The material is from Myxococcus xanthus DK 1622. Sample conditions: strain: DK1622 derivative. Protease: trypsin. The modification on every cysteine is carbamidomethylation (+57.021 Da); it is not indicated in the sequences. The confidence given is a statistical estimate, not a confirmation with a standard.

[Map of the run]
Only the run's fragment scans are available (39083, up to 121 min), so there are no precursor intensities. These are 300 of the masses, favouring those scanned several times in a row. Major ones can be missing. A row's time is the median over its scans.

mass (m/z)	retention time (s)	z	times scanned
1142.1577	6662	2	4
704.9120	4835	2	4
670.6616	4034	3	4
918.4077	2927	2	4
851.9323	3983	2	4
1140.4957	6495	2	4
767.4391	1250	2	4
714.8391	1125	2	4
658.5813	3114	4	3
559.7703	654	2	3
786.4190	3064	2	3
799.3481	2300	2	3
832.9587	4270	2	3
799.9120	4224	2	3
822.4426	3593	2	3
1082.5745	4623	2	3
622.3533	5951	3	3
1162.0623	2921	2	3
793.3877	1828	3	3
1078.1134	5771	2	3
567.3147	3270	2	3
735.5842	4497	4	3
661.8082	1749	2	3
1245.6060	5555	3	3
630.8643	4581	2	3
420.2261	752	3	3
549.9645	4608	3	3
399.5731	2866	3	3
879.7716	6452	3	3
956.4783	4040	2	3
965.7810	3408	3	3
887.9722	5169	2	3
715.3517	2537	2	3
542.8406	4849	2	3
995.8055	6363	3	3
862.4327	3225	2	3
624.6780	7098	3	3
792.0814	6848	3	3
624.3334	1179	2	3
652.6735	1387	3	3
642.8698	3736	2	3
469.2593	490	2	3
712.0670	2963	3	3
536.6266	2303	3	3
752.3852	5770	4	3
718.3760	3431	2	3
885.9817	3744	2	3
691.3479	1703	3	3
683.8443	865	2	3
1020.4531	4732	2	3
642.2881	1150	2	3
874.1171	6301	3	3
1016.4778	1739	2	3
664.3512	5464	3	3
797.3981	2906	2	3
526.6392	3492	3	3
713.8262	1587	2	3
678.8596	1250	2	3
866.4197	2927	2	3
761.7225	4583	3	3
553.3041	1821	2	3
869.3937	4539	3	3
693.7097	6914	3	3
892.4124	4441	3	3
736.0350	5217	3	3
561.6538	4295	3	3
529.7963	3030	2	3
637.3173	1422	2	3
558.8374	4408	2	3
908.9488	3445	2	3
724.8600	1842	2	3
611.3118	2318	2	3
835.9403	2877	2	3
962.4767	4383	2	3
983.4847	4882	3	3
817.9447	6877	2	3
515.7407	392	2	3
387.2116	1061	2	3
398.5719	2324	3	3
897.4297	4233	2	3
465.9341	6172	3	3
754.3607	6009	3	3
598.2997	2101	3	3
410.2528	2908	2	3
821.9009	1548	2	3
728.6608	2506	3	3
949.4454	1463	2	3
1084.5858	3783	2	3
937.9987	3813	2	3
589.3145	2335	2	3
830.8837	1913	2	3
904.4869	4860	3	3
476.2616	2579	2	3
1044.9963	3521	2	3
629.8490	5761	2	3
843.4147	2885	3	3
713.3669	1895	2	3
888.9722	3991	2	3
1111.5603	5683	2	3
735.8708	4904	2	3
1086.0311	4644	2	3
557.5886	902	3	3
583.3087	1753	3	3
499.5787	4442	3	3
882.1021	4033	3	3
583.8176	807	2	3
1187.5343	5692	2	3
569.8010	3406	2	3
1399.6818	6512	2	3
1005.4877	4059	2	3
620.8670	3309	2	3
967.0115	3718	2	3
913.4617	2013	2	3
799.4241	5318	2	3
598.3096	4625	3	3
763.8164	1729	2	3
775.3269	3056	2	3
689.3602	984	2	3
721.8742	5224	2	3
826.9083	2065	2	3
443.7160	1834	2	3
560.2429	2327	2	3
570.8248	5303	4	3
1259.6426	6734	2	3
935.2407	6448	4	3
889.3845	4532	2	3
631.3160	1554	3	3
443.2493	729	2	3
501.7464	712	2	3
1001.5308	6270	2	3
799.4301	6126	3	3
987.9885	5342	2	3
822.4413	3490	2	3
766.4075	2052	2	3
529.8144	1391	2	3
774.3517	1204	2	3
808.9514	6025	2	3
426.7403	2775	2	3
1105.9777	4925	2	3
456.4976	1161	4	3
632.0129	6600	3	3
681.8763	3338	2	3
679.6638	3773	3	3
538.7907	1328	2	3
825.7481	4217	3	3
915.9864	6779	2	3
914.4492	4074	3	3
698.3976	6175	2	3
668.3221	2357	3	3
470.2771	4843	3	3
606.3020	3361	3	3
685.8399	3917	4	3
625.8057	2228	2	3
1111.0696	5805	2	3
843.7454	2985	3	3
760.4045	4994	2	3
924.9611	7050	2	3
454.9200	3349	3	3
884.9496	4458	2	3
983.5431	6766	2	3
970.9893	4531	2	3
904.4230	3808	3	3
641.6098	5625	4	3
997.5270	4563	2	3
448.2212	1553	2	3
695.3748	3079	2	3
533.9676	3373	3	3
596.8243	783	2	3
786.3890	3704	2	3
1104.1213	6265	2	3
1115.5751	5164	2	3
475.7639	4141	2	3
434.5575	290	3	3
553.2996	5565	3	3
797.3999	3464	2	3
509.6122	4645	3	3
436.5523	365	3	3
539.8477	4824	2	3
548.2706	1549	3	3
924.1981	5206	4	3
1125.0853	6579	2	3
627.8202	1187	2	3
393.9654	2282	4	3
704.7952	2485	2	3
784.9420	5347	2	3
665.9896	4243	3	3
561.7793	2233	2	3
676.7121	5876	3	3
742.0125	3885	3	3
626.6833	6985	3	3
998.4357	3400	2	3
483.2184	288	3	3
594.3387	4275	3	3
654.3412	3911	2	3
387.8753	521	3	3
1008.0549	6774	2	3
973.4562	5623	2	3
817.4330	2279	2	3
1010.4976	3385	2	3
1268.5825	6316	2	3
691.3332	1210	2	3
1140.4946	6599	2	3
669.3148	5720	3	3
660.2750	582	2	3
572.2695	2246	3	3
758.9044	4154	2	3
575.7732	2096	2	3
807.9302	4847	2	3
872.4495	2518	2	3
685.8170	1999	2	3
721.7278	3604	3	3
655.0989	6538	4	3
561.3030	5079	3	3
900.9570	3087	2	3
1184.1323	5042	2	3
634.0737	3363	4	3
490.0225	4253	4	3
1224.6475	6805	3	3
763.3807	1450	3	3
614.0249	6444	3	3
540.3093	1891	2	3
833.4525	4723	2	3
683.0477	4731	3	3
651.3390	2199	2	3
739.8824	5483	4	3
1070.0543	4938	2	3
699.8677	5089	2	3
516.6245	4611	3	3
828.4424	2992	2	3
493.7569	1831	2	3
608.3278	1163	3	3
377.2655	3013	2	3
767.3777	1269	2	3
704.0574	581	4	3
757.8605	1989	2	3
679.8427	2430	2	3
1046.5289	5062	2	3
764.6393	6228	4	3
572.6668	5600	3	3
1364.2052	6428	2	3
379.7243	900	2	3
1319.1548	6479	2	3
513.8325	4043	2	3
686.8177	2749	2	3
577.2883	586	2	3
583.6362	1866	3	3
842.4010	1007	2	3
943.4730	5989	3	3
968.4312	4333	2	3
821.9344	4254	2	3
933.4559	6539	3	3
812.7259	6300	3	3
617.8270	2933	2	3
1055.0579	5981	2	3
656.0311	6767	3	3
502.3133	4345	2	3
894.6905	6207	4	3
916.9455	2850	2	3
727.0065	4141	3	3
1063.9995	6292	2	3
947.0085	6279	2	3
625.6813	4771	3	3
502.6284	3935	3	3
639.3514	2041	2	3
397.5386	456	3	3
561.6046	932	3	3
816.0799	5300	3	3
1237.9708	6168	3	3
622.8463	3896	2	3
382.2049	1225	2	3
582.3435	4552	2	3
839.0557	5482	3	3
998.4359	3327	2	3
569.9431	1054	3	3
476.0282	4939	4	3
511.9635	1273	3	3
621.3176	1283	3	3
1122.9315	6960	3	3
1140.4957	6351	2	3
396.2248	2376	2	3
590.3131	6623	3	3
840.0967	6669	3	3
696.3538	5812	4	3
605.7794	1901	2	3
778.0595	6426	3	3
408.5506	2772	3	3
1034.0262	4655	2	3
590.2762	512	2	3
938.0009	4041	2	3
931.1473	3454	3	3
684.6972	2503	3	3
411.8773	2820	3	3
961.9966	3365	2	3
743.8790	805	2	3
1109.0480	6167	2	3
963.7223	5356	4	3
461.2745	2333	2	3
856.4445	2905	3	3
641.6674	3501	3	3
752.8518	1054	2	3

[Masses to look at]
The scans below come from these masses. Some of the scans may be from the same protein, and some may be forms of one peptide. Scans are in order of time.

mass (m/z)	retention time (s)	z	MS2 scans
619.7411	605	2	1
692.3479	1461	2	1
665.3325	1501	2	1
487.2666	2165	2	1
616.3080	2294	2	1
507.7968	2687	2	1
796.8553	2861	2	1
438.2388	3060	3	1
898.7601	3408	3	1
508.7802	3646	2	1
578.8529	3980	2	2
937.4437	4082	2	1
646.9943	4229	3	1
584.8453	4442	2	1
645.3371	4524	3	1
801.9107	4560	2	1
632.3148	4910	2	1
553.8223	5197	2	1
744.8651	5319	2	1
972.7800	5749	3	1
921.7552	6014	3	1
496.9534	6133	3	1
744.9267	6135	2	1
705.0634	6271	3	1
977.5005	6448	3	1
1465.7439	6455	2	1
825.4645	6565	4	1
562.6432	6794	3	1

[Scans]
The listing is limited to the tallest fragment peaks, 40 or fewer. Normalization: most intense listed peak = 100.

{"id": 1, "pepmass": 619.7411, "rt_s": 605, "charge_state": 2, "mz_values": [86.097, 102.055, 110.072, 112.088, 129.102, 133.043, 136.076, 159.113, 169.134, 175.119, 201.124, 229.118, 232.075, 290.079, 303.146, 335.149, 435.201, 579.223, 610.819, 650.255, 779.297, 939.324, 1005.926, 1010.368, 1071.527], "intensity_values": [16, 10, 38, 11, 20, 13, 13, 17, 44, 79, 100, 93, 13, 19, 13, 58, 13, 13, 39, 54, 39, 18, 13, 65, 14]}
Call: VEACEAEDCR - 99%
Peaks accounted for:
102.055  Imm-E
112.088  Imm-R-NH3
133.043  Imm-C(cam)
175.119  y(1)+
201.124  a(2)+
229.118  b(2)+
232.075  int. AC
290.079  int. CE
335.149  y(2)+
579.223  y(4)+
650.255  y(5)+
779.297  y(6)+
939.324  y(7)+
1010.368  y(8)+

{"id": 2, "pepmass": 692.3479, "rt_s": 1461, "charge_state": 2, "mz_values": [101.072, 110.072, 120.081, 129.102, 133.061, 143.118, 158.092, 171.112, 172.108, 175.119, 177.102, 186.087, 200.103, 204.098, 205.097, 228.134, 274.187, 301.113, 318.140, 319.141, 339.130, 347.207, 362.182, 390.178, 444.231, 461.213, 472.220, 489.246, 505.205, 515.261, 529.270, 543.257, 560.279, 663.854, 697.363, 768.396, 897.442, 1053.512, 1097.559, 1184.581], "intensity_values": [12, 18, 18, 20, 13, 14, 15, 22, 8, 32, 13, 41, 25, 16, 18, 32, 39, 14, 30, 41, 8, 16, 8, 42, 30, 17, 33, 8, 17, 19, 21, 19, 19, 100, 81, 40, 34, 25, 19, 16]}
Call: QASSLEAPAPGAER - 99%
Peaks accounted for:
101.072  a(1)+
158.092  y(1)-NH3+
172.108  a(2)+
175.119  y(1)+
200.103  b(2)+
529.270  y(5)+
697.363  y(7)+
768.396  y(8)+
897.442  y(9)+
1097.559  y(11)+
1184.581  y(12)+

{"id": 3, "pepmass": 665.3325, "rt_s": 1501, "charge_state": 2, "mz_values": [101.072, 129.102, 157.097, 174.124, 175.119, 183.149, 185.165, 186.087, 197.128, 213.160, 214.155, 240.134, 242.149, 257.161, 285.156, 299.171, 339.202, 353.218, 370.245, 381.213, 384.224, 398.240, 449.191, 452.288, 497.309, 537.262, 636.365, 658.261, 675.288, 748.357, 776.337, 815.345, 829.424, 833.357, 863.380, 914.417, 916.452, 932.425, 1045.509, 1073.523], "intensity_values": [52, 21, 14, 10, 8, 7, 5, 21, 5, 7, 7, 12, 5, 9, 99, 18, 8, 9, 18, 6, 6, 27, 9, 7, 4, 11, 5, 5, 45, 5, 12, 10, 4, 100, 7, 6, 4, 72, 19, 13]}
Call: VGQIVGTPENCR - 99%
Peaks accounted for:
101.072  Imm-Q
129.102  a(2)+
157.097  b(2)+
175.119  y(1)+
185.165  int. IV-CO
186.087  int. GQ
213.160  int. IV
214.155  int. QI-CO
242.149  int. QI
257.161  a(3)+
285.156  b(3)+
299.171  int. GQI
370.245  a(4)+
381.213  b(4)-NH3+
398.240  b(4)+
449.191  y(3)+
497.309  b(5)+
658.261  y(5)-NH3+
675.288  y(5)+
776.337  y(6)+
815.345  y(7)-H2O+
833.357  y(7)+
914.417  y(8)-H2O+
932.425  y(8)+
1045.509  y(9)+

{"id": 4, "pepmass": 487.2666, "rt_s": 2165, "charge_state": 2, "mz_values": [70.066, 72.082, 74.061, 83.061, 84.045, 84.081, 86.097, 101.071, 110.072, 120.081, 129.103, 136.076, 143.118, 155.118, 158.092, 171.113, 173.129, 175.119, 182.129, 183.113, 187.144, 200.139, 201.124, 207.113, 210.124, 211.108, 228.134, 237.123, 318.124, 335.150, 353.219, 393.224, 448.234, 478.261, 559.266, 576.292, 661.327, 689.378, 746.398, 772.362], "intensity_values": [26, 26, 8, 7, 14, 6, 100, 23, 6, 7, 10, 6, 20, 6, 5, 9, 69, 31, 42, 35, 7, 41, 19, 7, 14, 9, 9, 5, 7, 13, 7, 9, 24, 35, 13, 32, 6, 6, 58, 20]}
Call: QVGLQLCR - 99%
Peaks accounted for:
72.082  Imm-V
84.045  Imm-Q-NH3
86.097  Imm-L/I
101.071  a(1)+
143.118  int. GL-CO
158.092  y(1)-NH3+
171.113  int. GL
175.119  y(1)+
200.139  a(2)+
210.124  b(2)-H2O+
211.108  b(2)-NH3+
228.134  b(2)+
318.124  y(2)-NH3+
335.150  y(2)+
448.234  y(3)+
478.261  prec-H2O++
559.266  y(4)-NH3+
576.292  y(4)+
689.378  y(5)+
746.398  y(6)+

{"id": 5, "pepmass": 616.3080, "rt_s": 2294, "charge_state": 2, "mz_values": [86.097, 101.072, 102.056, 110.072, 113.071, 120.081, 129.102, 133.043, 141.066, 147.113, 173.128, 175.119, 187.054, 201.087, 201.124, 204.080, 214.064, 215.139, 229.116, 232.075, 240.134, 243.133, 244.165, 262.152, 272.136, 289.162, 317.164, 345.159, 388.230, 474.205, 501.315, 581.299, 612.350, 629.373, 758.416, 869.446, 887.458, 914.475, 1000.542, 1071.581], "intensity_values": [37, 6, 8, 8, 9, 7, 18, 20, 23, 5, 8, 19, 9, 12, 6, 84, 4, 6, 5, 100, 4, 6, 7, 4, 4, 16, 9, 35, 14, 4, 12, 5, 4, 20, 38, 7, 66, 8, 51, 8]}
Call: CAIEEQLVNR - 70%; CAIEEQIVNR - 30%
These differ only by I and L, which have the same mass.
Peaks accounted for (first sequence):
86.097  Imm-L/I
101.072  Imm-Q
102.056  Imm-E
133.043  a(1)+
175.119  y(1)+
204.080  a(2)+
214.064  b(2)-H2O+
215.139  int. IE-CO
232.075  b(2)+
243.133  int. IE
272.136  y(2)-NH3+
289.162  y(2)+
317.164  a(3)+
345.159  b(3)+
388.230  y(3)+
474.205  b(4)+
501.315  y(4)+
612.350  y(5)-NH3+
629.373  y(5)+
758.416  y(6)+
869.446  y(7)-H2O+
887.458  y(7)+
1000.542  y(8)+
1071.581  y(9)+

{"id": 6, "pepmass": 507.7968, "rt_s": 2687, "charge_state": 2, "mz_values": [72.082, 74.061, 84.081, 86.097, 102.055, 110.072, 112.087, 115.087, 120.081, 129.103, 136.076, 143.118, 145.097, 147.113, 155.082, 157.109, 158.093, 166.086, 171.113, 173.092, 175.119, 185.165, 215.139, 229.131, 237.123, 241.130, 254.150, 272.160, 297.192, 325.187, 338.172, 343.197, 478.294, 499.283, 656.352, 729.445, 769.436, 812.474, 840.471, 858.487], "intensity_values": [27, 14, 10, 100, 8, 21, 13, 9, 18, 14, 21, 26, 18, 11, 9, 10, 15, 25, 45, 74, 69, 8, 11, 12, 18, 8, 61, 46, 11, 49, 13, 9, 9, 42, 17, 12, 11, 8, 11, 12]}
Call: REWLALAR - 99%
Peaks accounted for:
86.097  Imm-L/I
102.055  Imm-E
112.087  Imm-R-NH3
157.109  y(1)-H2O+
158.093  y(1)-NH3+
175.119  y(1)+
229.131  y(2)-NH3+
499.283  prec-NH3++
656.352  b(5)+
729.445  y(6)+
769.436  b(6)+
812.474  a(7)+
840.471  b(7)+
858.487  y(7)+

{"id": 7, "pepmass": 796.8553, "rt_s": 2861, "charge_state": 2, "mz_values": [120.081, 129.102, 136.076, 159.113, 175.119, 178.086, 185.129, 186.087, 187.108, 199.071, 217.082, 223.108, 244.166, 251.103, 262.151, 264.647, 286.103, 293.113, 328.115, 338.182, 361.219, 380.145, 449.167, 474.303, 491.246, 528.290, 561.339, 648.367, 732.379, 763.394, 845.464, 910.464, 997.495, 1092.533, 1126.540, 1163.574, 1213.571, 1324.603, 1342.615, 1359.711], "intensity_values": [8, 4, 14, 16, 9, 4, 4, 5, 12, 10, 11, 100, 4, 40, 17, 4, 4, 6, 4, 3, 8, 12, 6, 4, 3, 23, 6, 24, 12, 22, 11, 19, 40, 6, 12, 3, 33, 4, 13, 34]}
Call: SYESESFDSSLVSR - 99%
Peaks accounted for:
120.081  Imm-F
136.076  Imm-Y
159.113  int. VS-CO
175.119  y(1)+
187.108  int. VS
199.071  int. ES-H2O
217.082  int. ES
223.108  a(2)+
251.103  b(2)+
262.151  y(2)+
293.113  int. YE
361.219  y(3)+
380.145  b(3)+
449.167  b(4)-H2O+
474.303  y(4)+
561.339  y(5)+
648.367  y(6)+
763.394  y(7)+
910.464  y(8)+
997.495  y(9)+
1126.540  y(10)+
1213.571  y(11)+
1324.603  y(12)-H2O+
1342.615  y(12)+

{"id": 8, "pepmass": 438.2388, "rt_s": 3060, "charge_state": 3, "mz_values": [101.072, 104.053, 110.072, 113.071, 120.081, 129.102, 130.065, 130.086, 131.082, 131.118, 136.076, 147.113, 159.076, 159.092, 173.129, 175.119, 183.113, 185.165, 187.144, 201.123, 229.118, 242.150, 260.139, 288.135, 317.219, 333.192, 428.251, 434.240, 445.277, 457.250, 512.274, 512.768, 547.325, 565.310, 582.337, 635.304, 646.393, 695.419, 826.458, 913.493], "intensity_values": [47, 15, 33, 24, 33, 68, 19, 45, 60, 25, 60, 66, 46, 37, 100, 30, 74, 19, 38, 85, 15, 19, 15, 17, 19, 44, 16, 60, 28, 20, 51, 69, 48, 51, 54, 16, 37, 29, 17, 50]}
Call: ASIQSMLHQGLK - 99%
Peaks accounted for:
101.072  Imm-Q
104.053  Imm-M
110.072  Imm-H
129.102  y(1)-H2O+
130.086  y(1)-NH3+
131.082  a(2)+
147.113  y(1)+
159.076  b(2)+
173.129  int. SI-CO
183.113  int. SI-H2O
201.123  int. SI
242.150  int. IQ
317.219  y(3)+
428.251  y(4)-NH3+
445.277  y(4)+
457.250  y(8)++
512.274  y(9)-H2O++
512.768  y(9)-NH3++
565.310  y(5)-NH3+
582.337  y(5)+
695.419  y(6)+
826.458  y(7)+
913.493  y(8)+

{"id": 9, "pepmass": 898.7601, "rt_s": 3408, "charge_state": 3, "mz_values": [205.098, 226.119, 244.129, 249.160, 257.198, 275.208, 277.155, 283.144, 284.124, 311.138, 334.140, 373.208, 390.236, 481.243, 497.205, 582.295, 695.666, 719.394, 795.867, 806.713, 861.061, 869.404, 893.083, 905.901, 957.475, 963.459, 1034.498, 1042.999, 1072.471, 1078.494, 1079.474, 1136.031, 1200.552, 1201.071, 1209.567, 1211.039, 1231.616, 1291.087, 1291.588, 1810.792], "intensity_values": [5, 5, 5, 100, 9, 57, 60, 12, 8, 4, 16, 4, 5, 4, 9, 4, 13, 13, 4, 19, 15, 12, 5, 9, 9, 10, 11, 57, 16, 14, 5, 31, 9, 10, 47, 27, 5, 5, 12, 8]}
Call: IYFGEPLHFSGRPDDEDSELDKK - 99%
Peaks accounted for:
205.098  int. FG
244.129  int. DK
249.160  a(2)+
257.198  y(2)-H2O+
275.208  y(2)+
277.155  b(2)+
283.144  int. YF-CO
284.124  int. GEP
311.138  int. YF
334.140  int. FGE
373.208  y(3)-NH3+
390.236  y(3)+
481.243  b(4)+
497.205  int. YFGE
719.394  y(6)+
795.867  y(14)++
806.713  y(21)+++
861.061  y(22)+++
869.404  y(15)++
893.083  prec-NH3+++
957.475  b(8)+
963.459  y(8)+
1042.999  y(18)++
1078.494  y(9)+
1136.031  y(20)++
1200.552  y(21)-H2O++
1209.567  y(21)++
1291.087  y(22)++
1291.588  y(22)++ M+1

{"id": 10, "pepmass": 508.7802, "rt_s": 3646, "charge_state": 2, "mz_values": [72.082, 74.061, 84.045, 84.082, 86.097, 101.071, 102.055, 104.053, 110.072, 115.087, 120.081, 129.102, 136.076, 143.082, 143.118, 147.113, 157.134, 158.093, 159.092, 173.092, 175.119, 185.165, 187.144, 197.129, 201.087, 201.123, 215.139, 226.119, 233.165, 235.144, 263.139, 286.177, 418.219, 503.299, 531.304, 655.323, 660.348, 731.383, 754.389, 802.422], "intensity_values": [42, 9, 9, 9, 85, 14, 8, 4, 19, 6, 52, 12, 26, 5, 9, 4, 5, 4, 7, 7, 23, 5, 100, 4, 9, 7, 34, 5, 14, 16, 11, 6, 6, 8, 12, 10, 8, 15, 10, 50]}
Call: TLAAELGWR - 99%
Peaks accounted for:
74.061  a(1)+
84.045  Imm-E-H2O
86.097  Imm-L/I
102.055  Imm-E
115.087  int. AA-CO
143.082  int. AA
158.093  y(1)-NH3+
159.092  Imm-W
173.092  int. AE-CO
175.119  y(1)+
187.144  a(2)+
197.129  b(2)-H2O+
201.087  int. AE
215.139  b(2)+
286.177  b(3)+
418.219  y(3)+
531.304  y(4)+
660.348  y(5)+
731.383  y(6)+
802.422  y(7)+

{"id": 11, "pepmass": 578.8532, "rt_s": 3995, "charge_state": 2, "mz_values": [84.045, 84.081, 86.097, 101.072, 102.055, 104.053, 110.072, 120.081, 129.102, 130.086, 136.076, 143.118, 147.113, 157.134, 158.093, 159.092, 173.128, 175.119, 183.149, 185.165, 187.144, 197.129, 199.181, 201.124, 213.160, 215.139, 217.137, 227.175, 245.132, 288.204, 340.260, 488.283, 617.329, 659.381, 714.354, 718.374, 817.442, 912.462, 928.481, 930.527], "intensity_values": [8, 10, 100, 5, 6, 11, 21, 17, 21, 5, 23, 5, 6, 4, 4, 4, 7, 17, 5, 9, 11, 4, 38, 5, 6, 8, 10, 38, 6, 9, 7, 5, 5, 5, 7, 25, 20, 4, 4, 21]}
Call: LLLVTEAEIR - 99%
Peaks accounted for:
84.045  Imm-E-H2O
86.097  Imm-L/I
102.055  Imm-E
158.093  y(1)-NH3+
173.128  int. VT-CO
175.119  y(1)+
185.165  int. LV-CO
199.181  a(2)+
201.124  int. VT
213.160  int. LV
227.175  b(2)+
288.204  y(2)+
340.260  b(3)+
488.283  y(4)+
617.329  y(5)+
718.374  y(6)+
817.442  y(7)+
930.527  y(8)+

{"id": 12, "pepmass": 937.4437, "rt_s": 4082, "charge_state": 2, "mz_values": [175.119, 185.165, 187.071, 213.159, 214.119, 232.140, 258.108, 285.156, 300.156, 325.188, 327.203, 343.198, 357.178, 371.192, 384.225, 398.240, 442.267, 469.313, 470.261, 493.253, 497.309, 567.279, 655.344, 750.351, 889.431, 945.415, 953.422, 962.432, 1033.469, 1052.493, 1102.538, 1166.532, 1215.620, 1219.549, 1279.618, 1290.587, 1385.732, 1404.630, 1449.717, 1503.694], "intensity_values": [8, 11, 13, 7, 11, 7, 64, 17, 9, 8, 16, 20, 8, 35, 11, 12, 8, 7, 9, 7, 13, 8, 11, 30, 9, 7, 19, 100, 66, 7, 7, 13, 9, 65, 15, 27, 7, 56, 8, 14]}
Call: ADALVNAWAPDQENFGR - 99%
Peaks accounted for:
175.119  y(1)+
187.071  b(2)+
214.119  int. VN
232.140  y(2)+
258.108  b(3)+
285.156  int. VNA
300.156  int. DAL
343.198  a(4)+
371.192  b(4)+
398.240  int. ALVN
442.267  a(5)+
470.261  b(5)+
493.253  y(4)+
567.279  b(6)-NH3+
655.344  b(7)+
750.351  y(6)+
945.415  y(8)-NH3+
962.432  y(8)+
1033.469  y(9)+
1219.549  y(10)+
1290.587  y(11)+
1404.630  y(12)+
1503.694  y(13)+
Probable co-eluting peptide: LVGGVAVINVGAATETEM(ox)K, 2+, precursor 938.00. Ions: b(2)+ 213.159, b(4)+ 327.203, b(6)+ 497.309, y(9)+ 953.422, y(10)+ 1052.493, y(11)+ 1166.532, y(12)+ 1279.618, y(14)+ 1449.717

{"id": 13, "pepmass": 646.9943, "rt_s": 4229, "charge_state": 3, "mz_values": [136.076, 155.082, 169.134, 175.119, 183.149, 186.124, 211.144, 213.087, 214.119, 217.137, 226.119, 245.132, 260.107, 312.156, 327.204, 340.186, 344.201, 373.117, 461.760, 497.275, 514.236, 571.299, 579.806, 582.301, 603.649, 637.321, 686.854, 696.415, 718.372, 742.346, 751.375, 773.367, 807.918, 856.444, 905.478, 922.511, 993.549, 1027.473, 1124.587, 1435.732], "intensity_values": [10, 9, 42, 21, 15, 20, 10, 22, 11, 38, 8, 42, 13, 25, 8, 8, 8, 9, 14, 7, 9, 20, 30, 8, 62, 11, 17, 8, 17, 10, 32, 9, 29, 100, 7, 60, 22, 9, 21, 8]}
Call: LMVCPDVMAPESHALLR - 99%
Peaks accounted for:
175.119  y(1)+
217.137  a(2)+
245.132  b(2)+
312.156  int. PDV
344.201  b(3)+
373.117  int. CPD
461.760  y(8)++
497.275  y(9)++
514.236  int. PDVMA
696.415  y(6)+
718.372  y(13)++
905.478  y(8)-NH3+
922.511  y(8)+
993.549  y(9)+
1124.587  y(10)+
1435.732  y(13)+

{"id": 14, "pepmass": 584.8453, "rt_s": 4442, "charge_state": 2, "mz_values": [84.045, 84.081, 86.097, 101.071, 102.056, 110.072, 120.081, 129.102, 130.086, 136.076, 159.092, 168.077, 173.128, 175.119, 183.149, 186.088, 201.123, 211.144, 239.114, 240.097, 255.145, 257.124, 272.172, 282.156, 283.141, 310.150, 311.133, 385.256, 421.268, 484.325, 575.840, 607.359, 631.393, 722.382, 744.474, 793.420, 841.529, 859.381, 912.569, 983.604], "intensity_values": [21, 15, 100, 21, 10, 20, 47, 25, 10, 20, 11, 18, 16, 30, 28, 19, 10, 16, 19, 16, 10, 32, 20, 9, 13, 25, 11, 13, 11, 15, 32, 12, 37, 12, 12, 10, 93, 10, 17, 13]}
Call: QGAAPLFVLPR - 99%
Peaks accounted for:
84.045  Imm-Q-NH3
86.097  Imm-L/I
101.071  a(1)+
120.081  Imm-F
168.077  b(2)-H2O+
175.119  y(1)+
183.149  int. PL-CO
186.088  b(2)+
211.144  int. PL
239.114  b(3)-H2O+
240.097  b(3)-NH3+
255.145  y(2)-NH3+
257.124  b(3)+
272.172  y(2)+
310.150  b(4)-H2O+
311.133  b(4)-NH3+
385.256  y(3)+
421.268  y(7)++
484.325  y(4)+
575.840  prec-H2O++
631.393  y(5)+
744.474  y(6)+
841.529  y(7)+
912.569  y(8)+
983.604  y(9)+

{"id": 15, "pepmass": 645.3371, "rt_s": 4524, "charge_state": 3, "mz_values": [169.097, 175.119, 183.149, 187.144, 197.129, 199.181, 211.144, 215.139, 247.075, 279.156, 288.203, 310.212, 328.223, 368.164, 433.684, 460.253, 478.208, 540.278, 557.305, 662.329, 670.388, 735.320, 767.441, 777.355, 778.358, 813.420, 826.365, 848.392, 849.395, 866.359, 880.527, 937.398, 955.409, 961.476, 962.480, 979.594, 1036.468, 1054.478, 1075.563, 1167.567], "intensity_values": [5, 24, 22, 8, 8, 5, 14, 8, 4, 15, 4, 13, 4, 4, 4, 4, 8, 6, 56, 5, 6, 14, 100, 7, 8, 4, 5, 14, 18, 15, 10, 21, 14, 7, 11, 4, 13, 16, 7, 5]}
Call: EPAFHGNMAVLPLPAVDR - 90%
Peaks accounted for:
169.097  int. PA
175.119  y(1)+
183.149  int. LP-CO
211.144  int. LP
279.156  y(5)++
310.212  int. VLP
368.164  b(7)-H2O++
433.684  b(8)-H2O++
460.253  y(4)+
478.208  b(9)++
540.278  y(5)-NH3+
557.305  y(5)+
670.388  y(6)+
735.320  b(7)-H2O+
767.441  y(7)+
866.359  b(8)-H2O+
880.527  y(8)+
937.398  b(9)-H2O+
955.409  b(9)+
979.594  y(9)+
1036.468  b(10)-H2O+
1054.478  b(10)+
1167.567  b(11)+

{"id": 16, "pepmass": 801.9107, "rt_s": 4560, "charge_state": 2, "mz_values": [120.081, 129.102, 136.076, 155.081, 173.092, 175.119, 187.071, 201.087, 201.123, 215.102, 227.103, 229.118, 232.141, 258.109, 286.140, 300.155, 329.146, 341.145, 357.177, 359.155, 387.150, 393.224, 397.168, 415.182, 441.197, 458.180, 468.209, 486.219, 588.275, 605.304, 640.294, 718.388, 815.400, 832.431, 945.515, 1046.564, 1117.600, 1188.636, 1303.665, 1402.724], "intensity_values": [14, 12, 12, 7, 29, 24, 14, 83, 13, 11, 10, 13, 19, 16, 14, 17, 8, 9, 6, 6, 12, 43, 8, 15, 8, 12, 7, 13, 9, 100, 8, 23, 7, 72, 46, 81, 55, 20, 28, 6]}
Call: AEVDAATLNIPDAFR - 99%
Peaks accounted for:
120.081  Imm-F
173.092  a(2)+
175.119  y(1)+
187.071  int. DA
201.087  b(2)+
201.123  int. EV-CO
215.102  int. VD
229.118  int. EV
258.109  int. DAA
286.140  int. VDA
300.155  b(3)+
357.177  int. VDAA
359.155  int. DAAT
393.224  y(3)+
397.168  b(4)-H2O+
415.182  b(4)+
468.209  b(5)-H2O+
486.219  b(5)+
588.275  y(5)-NH3+
605.304  y(5)+
640.294  b(7)-H2O+
718.388  y(6)+
815.400  y(7)-NH3+
832.431  y(7)+
945.515  y(8)+
1046.564  y(9)+
1117.600  y(10)+
1188.636  y(11)+
1303.665  y(12)+
1402.724  y(13)+

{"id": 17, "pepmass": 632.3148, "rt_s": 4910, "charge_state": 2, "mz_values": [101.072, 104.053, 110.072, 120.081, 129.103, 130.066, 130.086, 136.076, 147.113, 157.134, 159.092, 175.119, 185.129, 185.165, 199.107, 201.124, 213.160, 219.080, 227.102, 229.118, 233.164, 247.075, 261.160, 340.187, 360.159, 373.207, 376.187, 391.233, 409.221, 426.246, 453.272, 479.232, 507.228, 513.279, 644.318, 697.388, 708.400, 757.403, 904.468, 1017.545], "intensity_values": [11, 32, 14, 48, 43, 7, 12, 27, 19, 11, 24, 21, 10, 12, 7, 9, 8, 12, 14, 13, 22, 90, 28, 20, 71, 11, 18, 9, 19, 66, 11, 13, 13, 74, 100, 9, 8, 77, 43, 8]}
Call: MDLFLMSPPGR - 99%
Peaks accounted for:
104.053  Imm-M
120.081  Imm-F
175.119  y(1)+
201.124  int. DL-CO
219.080  a(2)+
229.118  int. DL
233.164  int. LF-CO
247.075  b(2)+
261.160  int. LF
360.159  b(3)+
376.187  int. DLF
409.221  y(4)-NH3+
426.246  y(4)+
479.232  a(4)+
507.228  b(4)+
513.279  y(5)+
644.318  y(6)+
757.403  y(7)+
904.468  y(8)+

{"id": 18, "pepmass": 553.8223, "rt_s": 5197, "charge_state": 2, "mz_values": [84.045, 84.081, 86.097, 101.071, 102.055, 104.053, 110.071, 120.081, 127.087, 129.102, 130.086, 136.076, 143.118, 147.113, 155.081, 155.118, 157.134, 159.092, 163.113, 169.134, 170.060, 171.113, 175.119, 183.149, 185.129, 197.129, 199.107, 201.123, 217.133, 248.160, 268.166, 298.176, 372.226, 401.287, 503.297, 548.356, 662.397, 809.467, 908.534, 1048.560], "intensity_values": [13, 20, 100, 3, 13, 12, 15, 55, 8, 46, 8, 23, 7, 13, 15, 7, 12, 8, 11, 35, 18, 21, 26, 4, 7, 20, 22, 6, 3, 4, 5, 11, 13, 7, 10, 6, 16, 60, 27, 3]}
Call: TPVFNFILR - 99%
Peaks accounted for:
86.097  Imm-L/I
120.081  Imm-F
169.134  int. PV-CO
171.113  a(2)+
175.119  y(1)+
197.129  int. PV
199.107  b(2)+
298.176  b(3)+
401.287  y(3)+
503.297  y(8)++
548.356  y(4)+
662.397  y(5)+
809.467  y(6)+
908.534  y(7)+

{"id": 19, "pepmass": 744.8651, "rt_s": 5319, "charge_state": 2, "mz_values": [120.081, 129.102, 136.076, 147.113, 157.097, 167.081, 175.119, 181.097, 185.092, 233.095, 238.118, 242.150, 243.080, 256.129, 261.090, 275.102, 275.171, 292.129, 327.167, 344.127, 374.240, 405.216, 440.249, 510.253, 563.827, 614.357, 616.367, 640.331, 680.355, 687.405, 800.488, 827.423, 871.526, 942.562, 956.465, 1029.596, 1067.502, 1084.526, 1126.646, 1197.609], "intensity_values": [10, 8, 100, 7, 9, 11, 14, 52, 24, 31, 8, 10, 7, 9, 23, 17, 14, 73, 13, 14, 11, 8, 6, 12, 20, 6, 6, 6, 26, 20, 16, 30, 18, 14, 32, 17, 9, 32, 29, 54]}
Call: YQLQEFGLGFMR - 90%
Peaks accounted for:
120.081  Imm-F
136.076  Imm-Y
175.119  y(1)+
242.150  int. QL
275.102  b(2)-NH3+
292.129  b(2)+
405.216  b(3)+
510.253  y(4)+
680.355  y(6)+
827.423  y(7)+
956.465  y(8)+
1067.502  y(9)-NH3+
1084.526  y(9)+
1197.609  y(10)+

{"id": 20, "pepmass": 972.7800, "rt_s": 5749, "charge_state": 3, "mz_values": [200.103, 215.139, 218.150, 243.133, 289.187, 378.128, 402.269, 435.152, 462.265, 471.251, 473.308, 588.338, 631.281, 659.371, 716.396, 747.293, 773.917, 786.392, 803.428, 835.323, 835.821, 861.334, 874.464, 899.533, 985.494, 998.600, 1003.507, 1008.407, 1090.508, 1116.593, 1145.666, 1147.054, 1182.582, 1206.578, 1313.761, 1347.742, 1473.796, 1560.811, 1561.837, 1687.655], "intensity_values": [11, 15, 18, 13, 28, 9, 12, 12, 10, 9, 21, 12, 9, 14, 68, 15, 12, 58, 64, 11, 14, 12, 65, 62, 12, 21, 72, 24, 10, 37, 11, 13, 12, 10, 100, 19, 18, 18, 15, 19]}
Call: ITEGCGENFSGTGFDDLLEASGADALAAK - 99%
Peaks accounted for:
215.139  b(2)+
218.150  y(2)+
243.133  int. LE
289.187  y(3)+
378.128  int. FDD
402.269  y(4)+
435.152  int. GFDD
473.308  y(5)+
588.338  y(6)+
659.371  y(7)+
716.396  y(8)+
747.293  b(7)+
786.392  y(9)-NH3+
803.428  y(9)+
861.334  b(8)+
874.464  y(10)+
985.494  y(11)-H2O+
1003.507  y(11)+
1008.407  b(9)+
1116.593  y(12)+
1687.655  b(16)+

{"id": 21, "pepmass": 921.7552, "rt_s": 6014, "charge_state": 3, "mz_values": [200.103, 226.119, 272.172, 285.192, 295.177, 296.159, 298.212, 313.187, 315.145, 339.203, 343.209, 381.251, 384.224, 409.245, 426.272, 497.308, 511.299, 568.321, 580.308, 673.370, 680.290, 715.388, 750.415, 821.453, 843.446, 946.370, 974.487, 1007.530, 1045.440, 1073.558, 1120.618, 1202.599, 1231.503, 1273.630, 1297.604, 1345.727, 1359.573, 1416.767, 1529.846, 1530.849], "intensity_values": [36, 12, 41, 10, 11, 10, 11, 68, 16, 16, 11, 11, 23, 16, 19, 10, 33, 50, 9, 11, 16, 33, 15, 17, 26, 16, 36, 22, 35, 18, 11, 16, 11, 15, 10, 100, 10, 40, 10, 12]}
Call: EAYHQAMDVWQMAEVMQFGPAAPR - 99%
Peaks accounted for:
226.119  int. GPA
272.172  y(2)+
315.145  int. WQ
343.209  y(3)+
511.299  y(5)+
568.321  y(6)+
680.290  b(11)++
715.388  y(7)+
843.446  y(8)+
946.370  b(8)+
974.487  y(9)+
1045.440  b(9)+
1073.558  y(10)+
1202.599  y(11)+
1273.630  y(12)+
1359.573  b(11)+
Probable co-eluting peptide: QALIAPQLWAGIQAAYK, 2+, precursor 921.52. Ions: b(2)+ 200.103, b(3)+ 313.187, b(4)+ 426.272, b(5)+ 497.308, y(5)+ 580.308, y(7)+ 750.415, y(8)+ 821.453, y(9)+ 1007.530, y(10)+ 1120.618, y(12)+ 1345.727, y(13)+ 1416.767, y(14)+ 1529.846

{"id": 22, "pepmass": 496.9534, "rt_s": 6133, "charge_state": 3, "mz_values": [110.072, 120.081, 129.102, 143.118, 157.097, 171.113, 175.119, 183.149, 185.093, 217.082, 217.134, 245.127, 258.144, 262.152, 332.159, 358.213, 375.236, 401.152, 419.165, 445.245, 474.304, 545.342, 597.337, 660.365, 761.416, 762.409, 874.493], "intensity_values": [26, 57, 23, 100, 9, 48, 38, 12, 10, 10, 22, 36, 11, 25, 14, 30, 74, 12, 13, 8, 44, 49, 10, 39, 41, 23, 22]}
Call: GLSPFLLTDAVLSR - 99%
Peaks accounted for:
120.081  Imm-F
143.118  a(2)+
157.097  int. SP-CO
171.113  b(2)+
175.119  y(1)+
185.093  int. SP
217.082  int. TD
245.127  y(2)-NH3+
258.144  b(3)+
262.152  y(2)+
332.159  int. SPF
358.213  y(3)-NH3+
375.236  y(3)+
445.245  int. LSPF
474.304  y(4)+
545.342  y(5)+
597.337  b(6)-H2O+
660.365  y(6)+
761.416  y(7)+
874.493  y(8)+

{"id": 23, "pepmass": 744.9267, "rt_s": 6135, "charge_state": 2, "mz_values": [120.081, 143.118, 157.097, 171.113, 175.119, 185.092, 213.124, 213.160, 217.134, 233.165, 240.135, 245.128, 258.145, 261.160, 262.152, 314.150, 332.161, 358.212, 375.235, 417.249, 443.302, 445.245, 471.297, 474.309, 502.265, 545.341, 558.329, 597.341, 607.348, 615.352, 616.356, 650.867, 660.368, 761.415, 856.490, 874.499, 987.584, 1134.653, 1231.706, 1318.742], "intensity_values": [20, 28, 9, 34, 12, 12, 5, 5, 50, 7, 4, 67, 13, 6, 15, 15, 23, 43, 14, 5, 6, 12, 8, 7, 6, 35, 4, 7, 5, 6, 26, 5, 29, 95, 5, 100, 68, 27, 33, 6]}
Same neutral mass as scan 22, at another charge and at about the same time. Recurring here: scan 22's b(3)+, y(1)+, y(2)+, y(3)+, y(5)+, y(6)+, y(7)+ and y(8)+.
Call: GLSPFLLTDAVLSR - 99%
Peaks accounted for:
120.081  Imm-F
143.118  a(2)+
157.097  int. SP-CO
171.113  b(2)+
175.119  y(1)+
185.092  int. SP
213.160  int. VL
217.134  int. PF-CO
233.165  int. FL-CO
240.135  b(3)-H2O+
245.128  int. PF
258.145  b(3)+
261.160  int. FL
262.152  y(2)+
314.150  int. SPF-H2O
332.161  int. SPF
358.212  y(3)-NH3+
375.235  y(3)+
445.245  int. LSPF
471.297  int. PFLL
502.265  b(5)+
545.341  y(5)+
597.341  b(6)-H2O+
607.348  y(11)-H2O++
615.352  b(6)+
616.356  y(11)++
650.867  y(12)-H2O++
660.368  y(6)+
761.415  y(7)+
856.490  y(8)-H2O+
874.499  y(8)+
987.584  y(9)+
1134.653  y(10)+
1231.706  y(11)+
1318.742  y(12)+

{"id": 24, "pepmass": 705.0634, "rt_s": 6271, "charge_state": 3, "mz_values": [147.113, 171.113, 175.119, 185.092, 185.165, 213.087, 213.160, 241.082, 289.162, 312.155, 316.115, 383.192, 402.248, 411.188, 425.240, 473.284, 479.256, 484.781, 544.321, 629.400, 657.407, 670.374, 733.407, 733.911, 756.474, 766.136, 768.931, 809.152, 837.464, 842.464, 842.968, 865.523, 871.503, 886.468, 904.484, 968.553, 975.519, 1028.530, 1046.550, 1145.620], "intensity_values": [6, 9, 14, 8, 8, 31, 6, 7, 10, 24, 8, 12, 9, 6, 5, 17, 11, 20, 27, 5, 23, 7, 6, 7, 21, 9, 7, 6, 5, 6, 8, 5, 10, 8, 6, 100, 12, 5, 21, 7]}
Call: AVEKLEFSAAVPDVLAALGGR - 99%
Peaks accounted for:
171.113  b(2)+
175.119  y(1)+
185.092  int. PD-CO
185.165  int. VL-CO
213.087  int. PD
213.160  int. VL
289.162  y(3)+
312.155  int. VPD
383.192  int. AVPD
402.248  y(4)+
425.240  int. PDVL
473.284  y(5)+
479.256  b(9)-H2O++
484.781  y(10)++
544.321  y(6)+
657.407  y(7)+
670.374  b(6)+
756.474  y(8)+
871.503  y(9)+
886.468  b(8)-H2O+
904.484  b(8)+
968.553  y(10)+
975.519  b(9)+
1028.530  b(10)-H2O+
1046.550  b(10)+
1145.620  b(11)+

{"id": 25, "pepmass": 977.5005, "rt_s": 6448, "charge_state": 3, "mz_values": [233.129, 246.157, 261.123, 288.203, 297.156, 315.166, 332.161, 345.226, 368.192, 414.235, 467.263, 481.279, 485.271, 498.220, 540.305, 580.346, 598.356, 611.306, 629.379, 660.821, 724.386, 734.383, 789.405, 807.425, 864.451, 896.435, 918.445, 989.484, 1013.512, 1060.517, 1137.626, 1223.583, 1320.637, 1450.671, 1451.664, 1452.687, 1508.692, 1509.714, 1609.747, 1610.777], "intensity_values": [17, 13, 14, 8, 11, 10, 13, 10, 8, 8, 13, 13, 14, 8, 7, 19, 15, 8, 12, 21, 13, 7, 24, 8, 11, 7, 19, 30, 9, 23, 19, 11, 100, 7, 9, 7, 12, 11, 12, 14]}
Call: GGTVVALPSPSELLTGMPYAAECGQVVAR - 99%
Peaks accounted for:
233.129  int. PY-CO
246.157  y(2)+
261.123  int. PY
297.156  b(4)-H2O+
315.166  b(4)+
332.161  int. PYA
345.226  y(3)+
414.235  b(5)+
467.263  b(6)-H2O+
485.271  b(6)+
498.220  int. PSPSE
540.305  int. PSELL
580.346  b(7)-H2O+
598.356  b(7)+
611.306  int. PSPSEL
629.379  y(6)+
660.821  y(12)++
789.405  y(7)+
918.445  y(8)+
989.484  y(9)+
1060.517  y(10)+
1223.583  y(11)+
1320.637  y(12)+
1508.692  y(14)+
1609.747  y(15)+

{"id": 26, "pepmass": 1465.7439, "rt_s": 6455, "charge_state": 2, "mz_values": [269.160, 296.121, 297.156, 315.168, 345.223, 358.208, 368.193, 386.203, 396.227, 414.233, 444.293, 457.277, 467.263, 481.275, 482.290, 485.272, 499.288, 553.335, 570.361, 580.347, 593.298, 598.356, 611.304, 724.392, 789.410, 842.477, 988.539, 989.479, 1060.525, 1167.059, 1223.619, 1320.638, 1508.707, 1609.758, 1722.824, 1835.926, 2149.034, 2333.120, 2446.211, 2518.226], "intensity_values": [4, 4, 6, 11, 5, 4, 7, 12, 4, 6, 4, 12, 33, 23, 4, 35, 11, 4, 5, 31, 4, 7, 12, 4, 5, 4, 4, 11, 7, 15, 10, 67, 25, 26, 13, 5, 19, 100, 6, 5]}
Same neutral mass as scan 25, in a different charge state and at about the same time. Shared peaks include scan 25's b(7)+, y(3)+, y(7)+, y(9)+, y(10)+, y(12)+, y(14)+ and y(15)+.
Call: GGTVVALPSPSELLTGMPYAAECGQVVAR - 99%
Peaks accounted for:
297.156  b(4)-H2O+
315.168  b(4)+
345.223  y(3)+
396.227  b(5)-H2O+
414.233  b(5)+
444.293  y(4)+
457.277  a(6)+
467.263  b(6)-H2O+
485.272  b(6)+
570.361  a(7)+
580.347  b(7)-H2O+
598.356  b(7)+
611.304  int. PSPSEL
789.410  y(7)+
989.479  y(9)+
1060.525  y(10)+
1167.059  y(22)++
1223.619  y(23)++
1320.638  y(12)+
1508.707  y(14)+
1609.758  y(15)+
1722.824  y(16)+
1835.926  y(17)+
2149.034  y(20)+
2333.120  y(22)+
2446.211  y(23)+

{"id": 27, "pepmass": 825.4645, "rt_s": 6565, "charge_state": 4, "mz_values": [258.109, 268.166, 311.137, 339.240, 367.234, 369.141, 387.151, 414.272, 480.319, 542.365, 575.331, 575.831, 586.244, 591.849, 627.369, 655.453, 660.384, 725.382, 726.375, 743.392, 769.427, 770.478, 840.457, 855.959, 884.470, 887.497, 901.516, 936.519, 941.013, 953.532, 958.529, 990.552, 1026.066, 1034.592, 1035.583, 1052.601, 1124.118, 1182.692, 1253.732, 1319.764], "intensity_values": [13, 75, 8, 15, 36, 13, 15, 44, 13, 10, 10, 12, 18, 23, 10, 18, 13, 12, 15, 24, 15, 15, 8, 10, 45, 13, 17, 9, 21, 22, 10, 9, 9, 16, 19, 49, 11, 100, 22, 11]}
Call: LALETNTPIVPVAVIGAEEQAPALMDLKPVAK - 99%
Peaks accounted for:
258.109  int. EQ
268.166  int. PVA
339.240  int. LKP
367.234  int. VPVA
369.141  int. EEQ-H2O
387.151  int. EEQ
414.272  y(4)+
480.319  int. PVAVI
542.365  y(5)+
591.849  y(11)++
627.369  y(12)++
655.453  y(6)+
725.382  b(7)-H2O+
726.375  b(7)-NH3+
743.392  b(7)+
770.478  y(7)+
855.959  y(16)++
884.470  y(17)++
901.516  y(8)+
941.013  y(18)++
953.532  b(9)+
990.552  y(19)++
1026.066  y(20)++
1034.592  b(10)-H2O+
1035.583  b(10)-NH3+
1052.601  b(10)+
1124.118  y(22)++
1182.692  y(11)+
1253.732  y(12)+
1319.764  b(13)+

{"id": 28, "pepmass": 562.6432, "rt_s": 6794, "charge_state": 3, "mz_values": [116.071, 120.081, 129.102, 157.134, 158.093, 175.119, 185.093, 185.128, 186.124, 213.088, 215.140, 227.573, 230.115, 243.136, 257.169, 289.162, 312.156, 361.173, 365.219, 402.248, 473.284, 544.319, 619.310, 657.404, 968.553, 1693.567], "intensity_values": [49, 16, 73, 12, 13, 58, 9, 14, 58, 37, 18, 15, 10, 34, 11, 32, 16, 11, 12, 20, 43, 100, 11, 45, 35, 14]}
Relative to scan 24, the neutral mass is about 427.26 Da lighter. Recurring here: that scan's y(1)+, y(3)+, y(4)+, y(5)+, y(6)+, y(7)+ and y(10)+.
Call: LEFSAAVPDVLAALGGR - 90%
Peaks accounted for:
120.081  Imm-F
157.134  int. LA-CO
158.093  y(1)-NH3+
175.119  y(1)+
185.093  int. PD-CO
185.128  int. LA
213.088  int. PD
215.140  a(2)+
230.115  int. SAA
243.136  b(2)+
289.162  y(3)+
312.156  int. VPD
402.248  y(4)+
473.284  y(5)+
544.319  y(6)+
619.310  b(6)+
657.404  y(7)+
968.553  y(10)+

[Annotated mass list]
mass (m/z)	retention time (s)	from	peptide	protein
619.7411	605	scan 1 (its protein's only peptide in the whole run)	VEACEAEDCR	Lipoprotein (Q1DER0) (rests on one peptide)
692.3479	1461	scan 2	QASSLEAPAPGAER	RNA polymerase sigma-70 factor, ECF subfamily (Q1D3E5)
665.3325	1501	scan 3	VGQIVGTPENCR	Glycerol acyltransferase (A0AAE6FXK1)
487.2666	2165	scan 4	QVGLQLCR	Isochorismatase family protein (Q1D866)
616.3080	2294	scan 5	CAIEEQLVNR (I or L uncertain)	Imelysin-like domain-containing protein (Q1D2E3)
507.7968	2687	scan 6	REWLALAR	Amidinotransferase family protein (Q1CX56)
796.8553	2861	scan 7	SYESESFDSSLVSR	Imelysin-like domain-containing protein (Q1D2E3)
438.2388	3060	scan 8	ASIQSMLHQGLK	Glycerol acyltransferase (A0AAE6FXK1)
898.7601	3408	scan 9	IYFGEPLHFSGRPDDEDSELDKK	Glycerol acyltransferase (A0AAE6FXK1)
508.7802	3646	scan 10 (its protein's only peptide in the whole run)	TLAAELGWR	idnK (rests on one peptide)
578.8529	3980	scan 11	LLLVTEAEIR	Amidinotransferase family protein (Q1CX56)
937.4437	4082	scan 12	ADALVNAWAPDQENFGR	Imelysin-like domain-containing protein (Q1D2E3)
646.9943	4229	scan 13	LMVCPDVMAPESHALLR	Amidinotransferase family protein (Q1CX56)
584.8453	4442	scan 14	QGAAPLFVLPR	Amidinotransferase family protein (Q1CX56)
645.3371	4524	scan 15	EPAFHGNMAVLPLPAVDR	Amidinotransferase family protein (Q1CX56)
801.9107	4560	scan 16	AEVDAATLNIPDAFR	Amidinotransferase family protein (Q1CX56)
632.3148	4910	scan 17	MDLFLMSPPGR	Amidinotransferase family protein (Q1CX56)
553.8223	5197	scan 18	TPVFNFILR	RNA polymerase sigma-70 factor, ECF subfamily (Q1D3E5)
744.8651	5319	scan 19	YQLQEFGLGFMR	Glycerol acyltransferase (A0AAE6FXK1)
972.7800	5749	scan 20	ITEGCGENFSGTGFDDLLEASGADALAAK	Imelysin-like domain-containing protein (Q1D2E3)
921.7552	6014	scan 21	EAYHQAMDVWQMAEVMQFGPAAPR	Imelysin-like domain-containing protein (Q1D2E3)
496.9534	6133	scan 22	GLSPFLLTDAVLSR	Isochorismatase family protein (Q1D866)
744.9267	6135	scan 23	GLSPFLLTDAVLSR	Isochorismatase family protein (Q1D866)
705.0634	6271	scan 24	AVEKLEFSAAVPDVLAALGGR	Isochorismatase family protein (Q1D866)
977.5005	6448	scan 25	GGTVVALPSPSELLTGMPYAAECGQVVAR	Amidinotransferase family protein (Q1CX56)
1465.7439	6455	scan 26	GGTVVALPSPSELLTGMPYAAECGQVVAR	Amidinotransferase family protein (Q1CX56)
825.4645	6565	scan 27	LALETNTPIVPVAVIGAEEQAPALMDLKPVAK	Glycerol acyltransferase (A0AAE6FXK1)
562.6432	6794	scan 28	LEFSAAVPDVLAALGGR	Isochorismatase family protein (Q1D866)

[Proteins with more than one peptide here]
- Scans 2 and 18: 2 peptides of RNA polymerase sigma-70 factor, ECF subfamily (MXAN_4662, Q1D3E5). These scans cover residues 45-53 and 108-121 of its 223 residues.
- Scans 3, 8, 9, 19 and 27: 5 peptides of Glycerol acyltransferase (BHS09_09265, A0AAE6FXK1). These scans cover residues 133-144, 171-214, 238-260 and 266-277 of its 284 residues.
- Scans 4, 22, 23, 24 and 28: 4 peptides of Isochorismatase family protein (MXAN_2947, Q1D866). These scans cover residues 79-99, 124-137 and 143-150 of its 183 residues.
- Scans 5, 7, 12, 20 and 21: 5 peptides of Imelysin-like domain-containing protein (MXAN_5025, Q1D2E3). These scans cover residues 125-148, 169-192, 250-266 and 344-372 of its 438 residues.
- Scans 6, 11, 13, 14, 15, 16, 17, 25 and 26: 8 peptides of Amidinotransferase family protein (MXAN_6903, Q1CX56). These scans cover residues 1-11, 36-43, 49-88, 164-198, 206-215 and 272-286 of its 298 residues.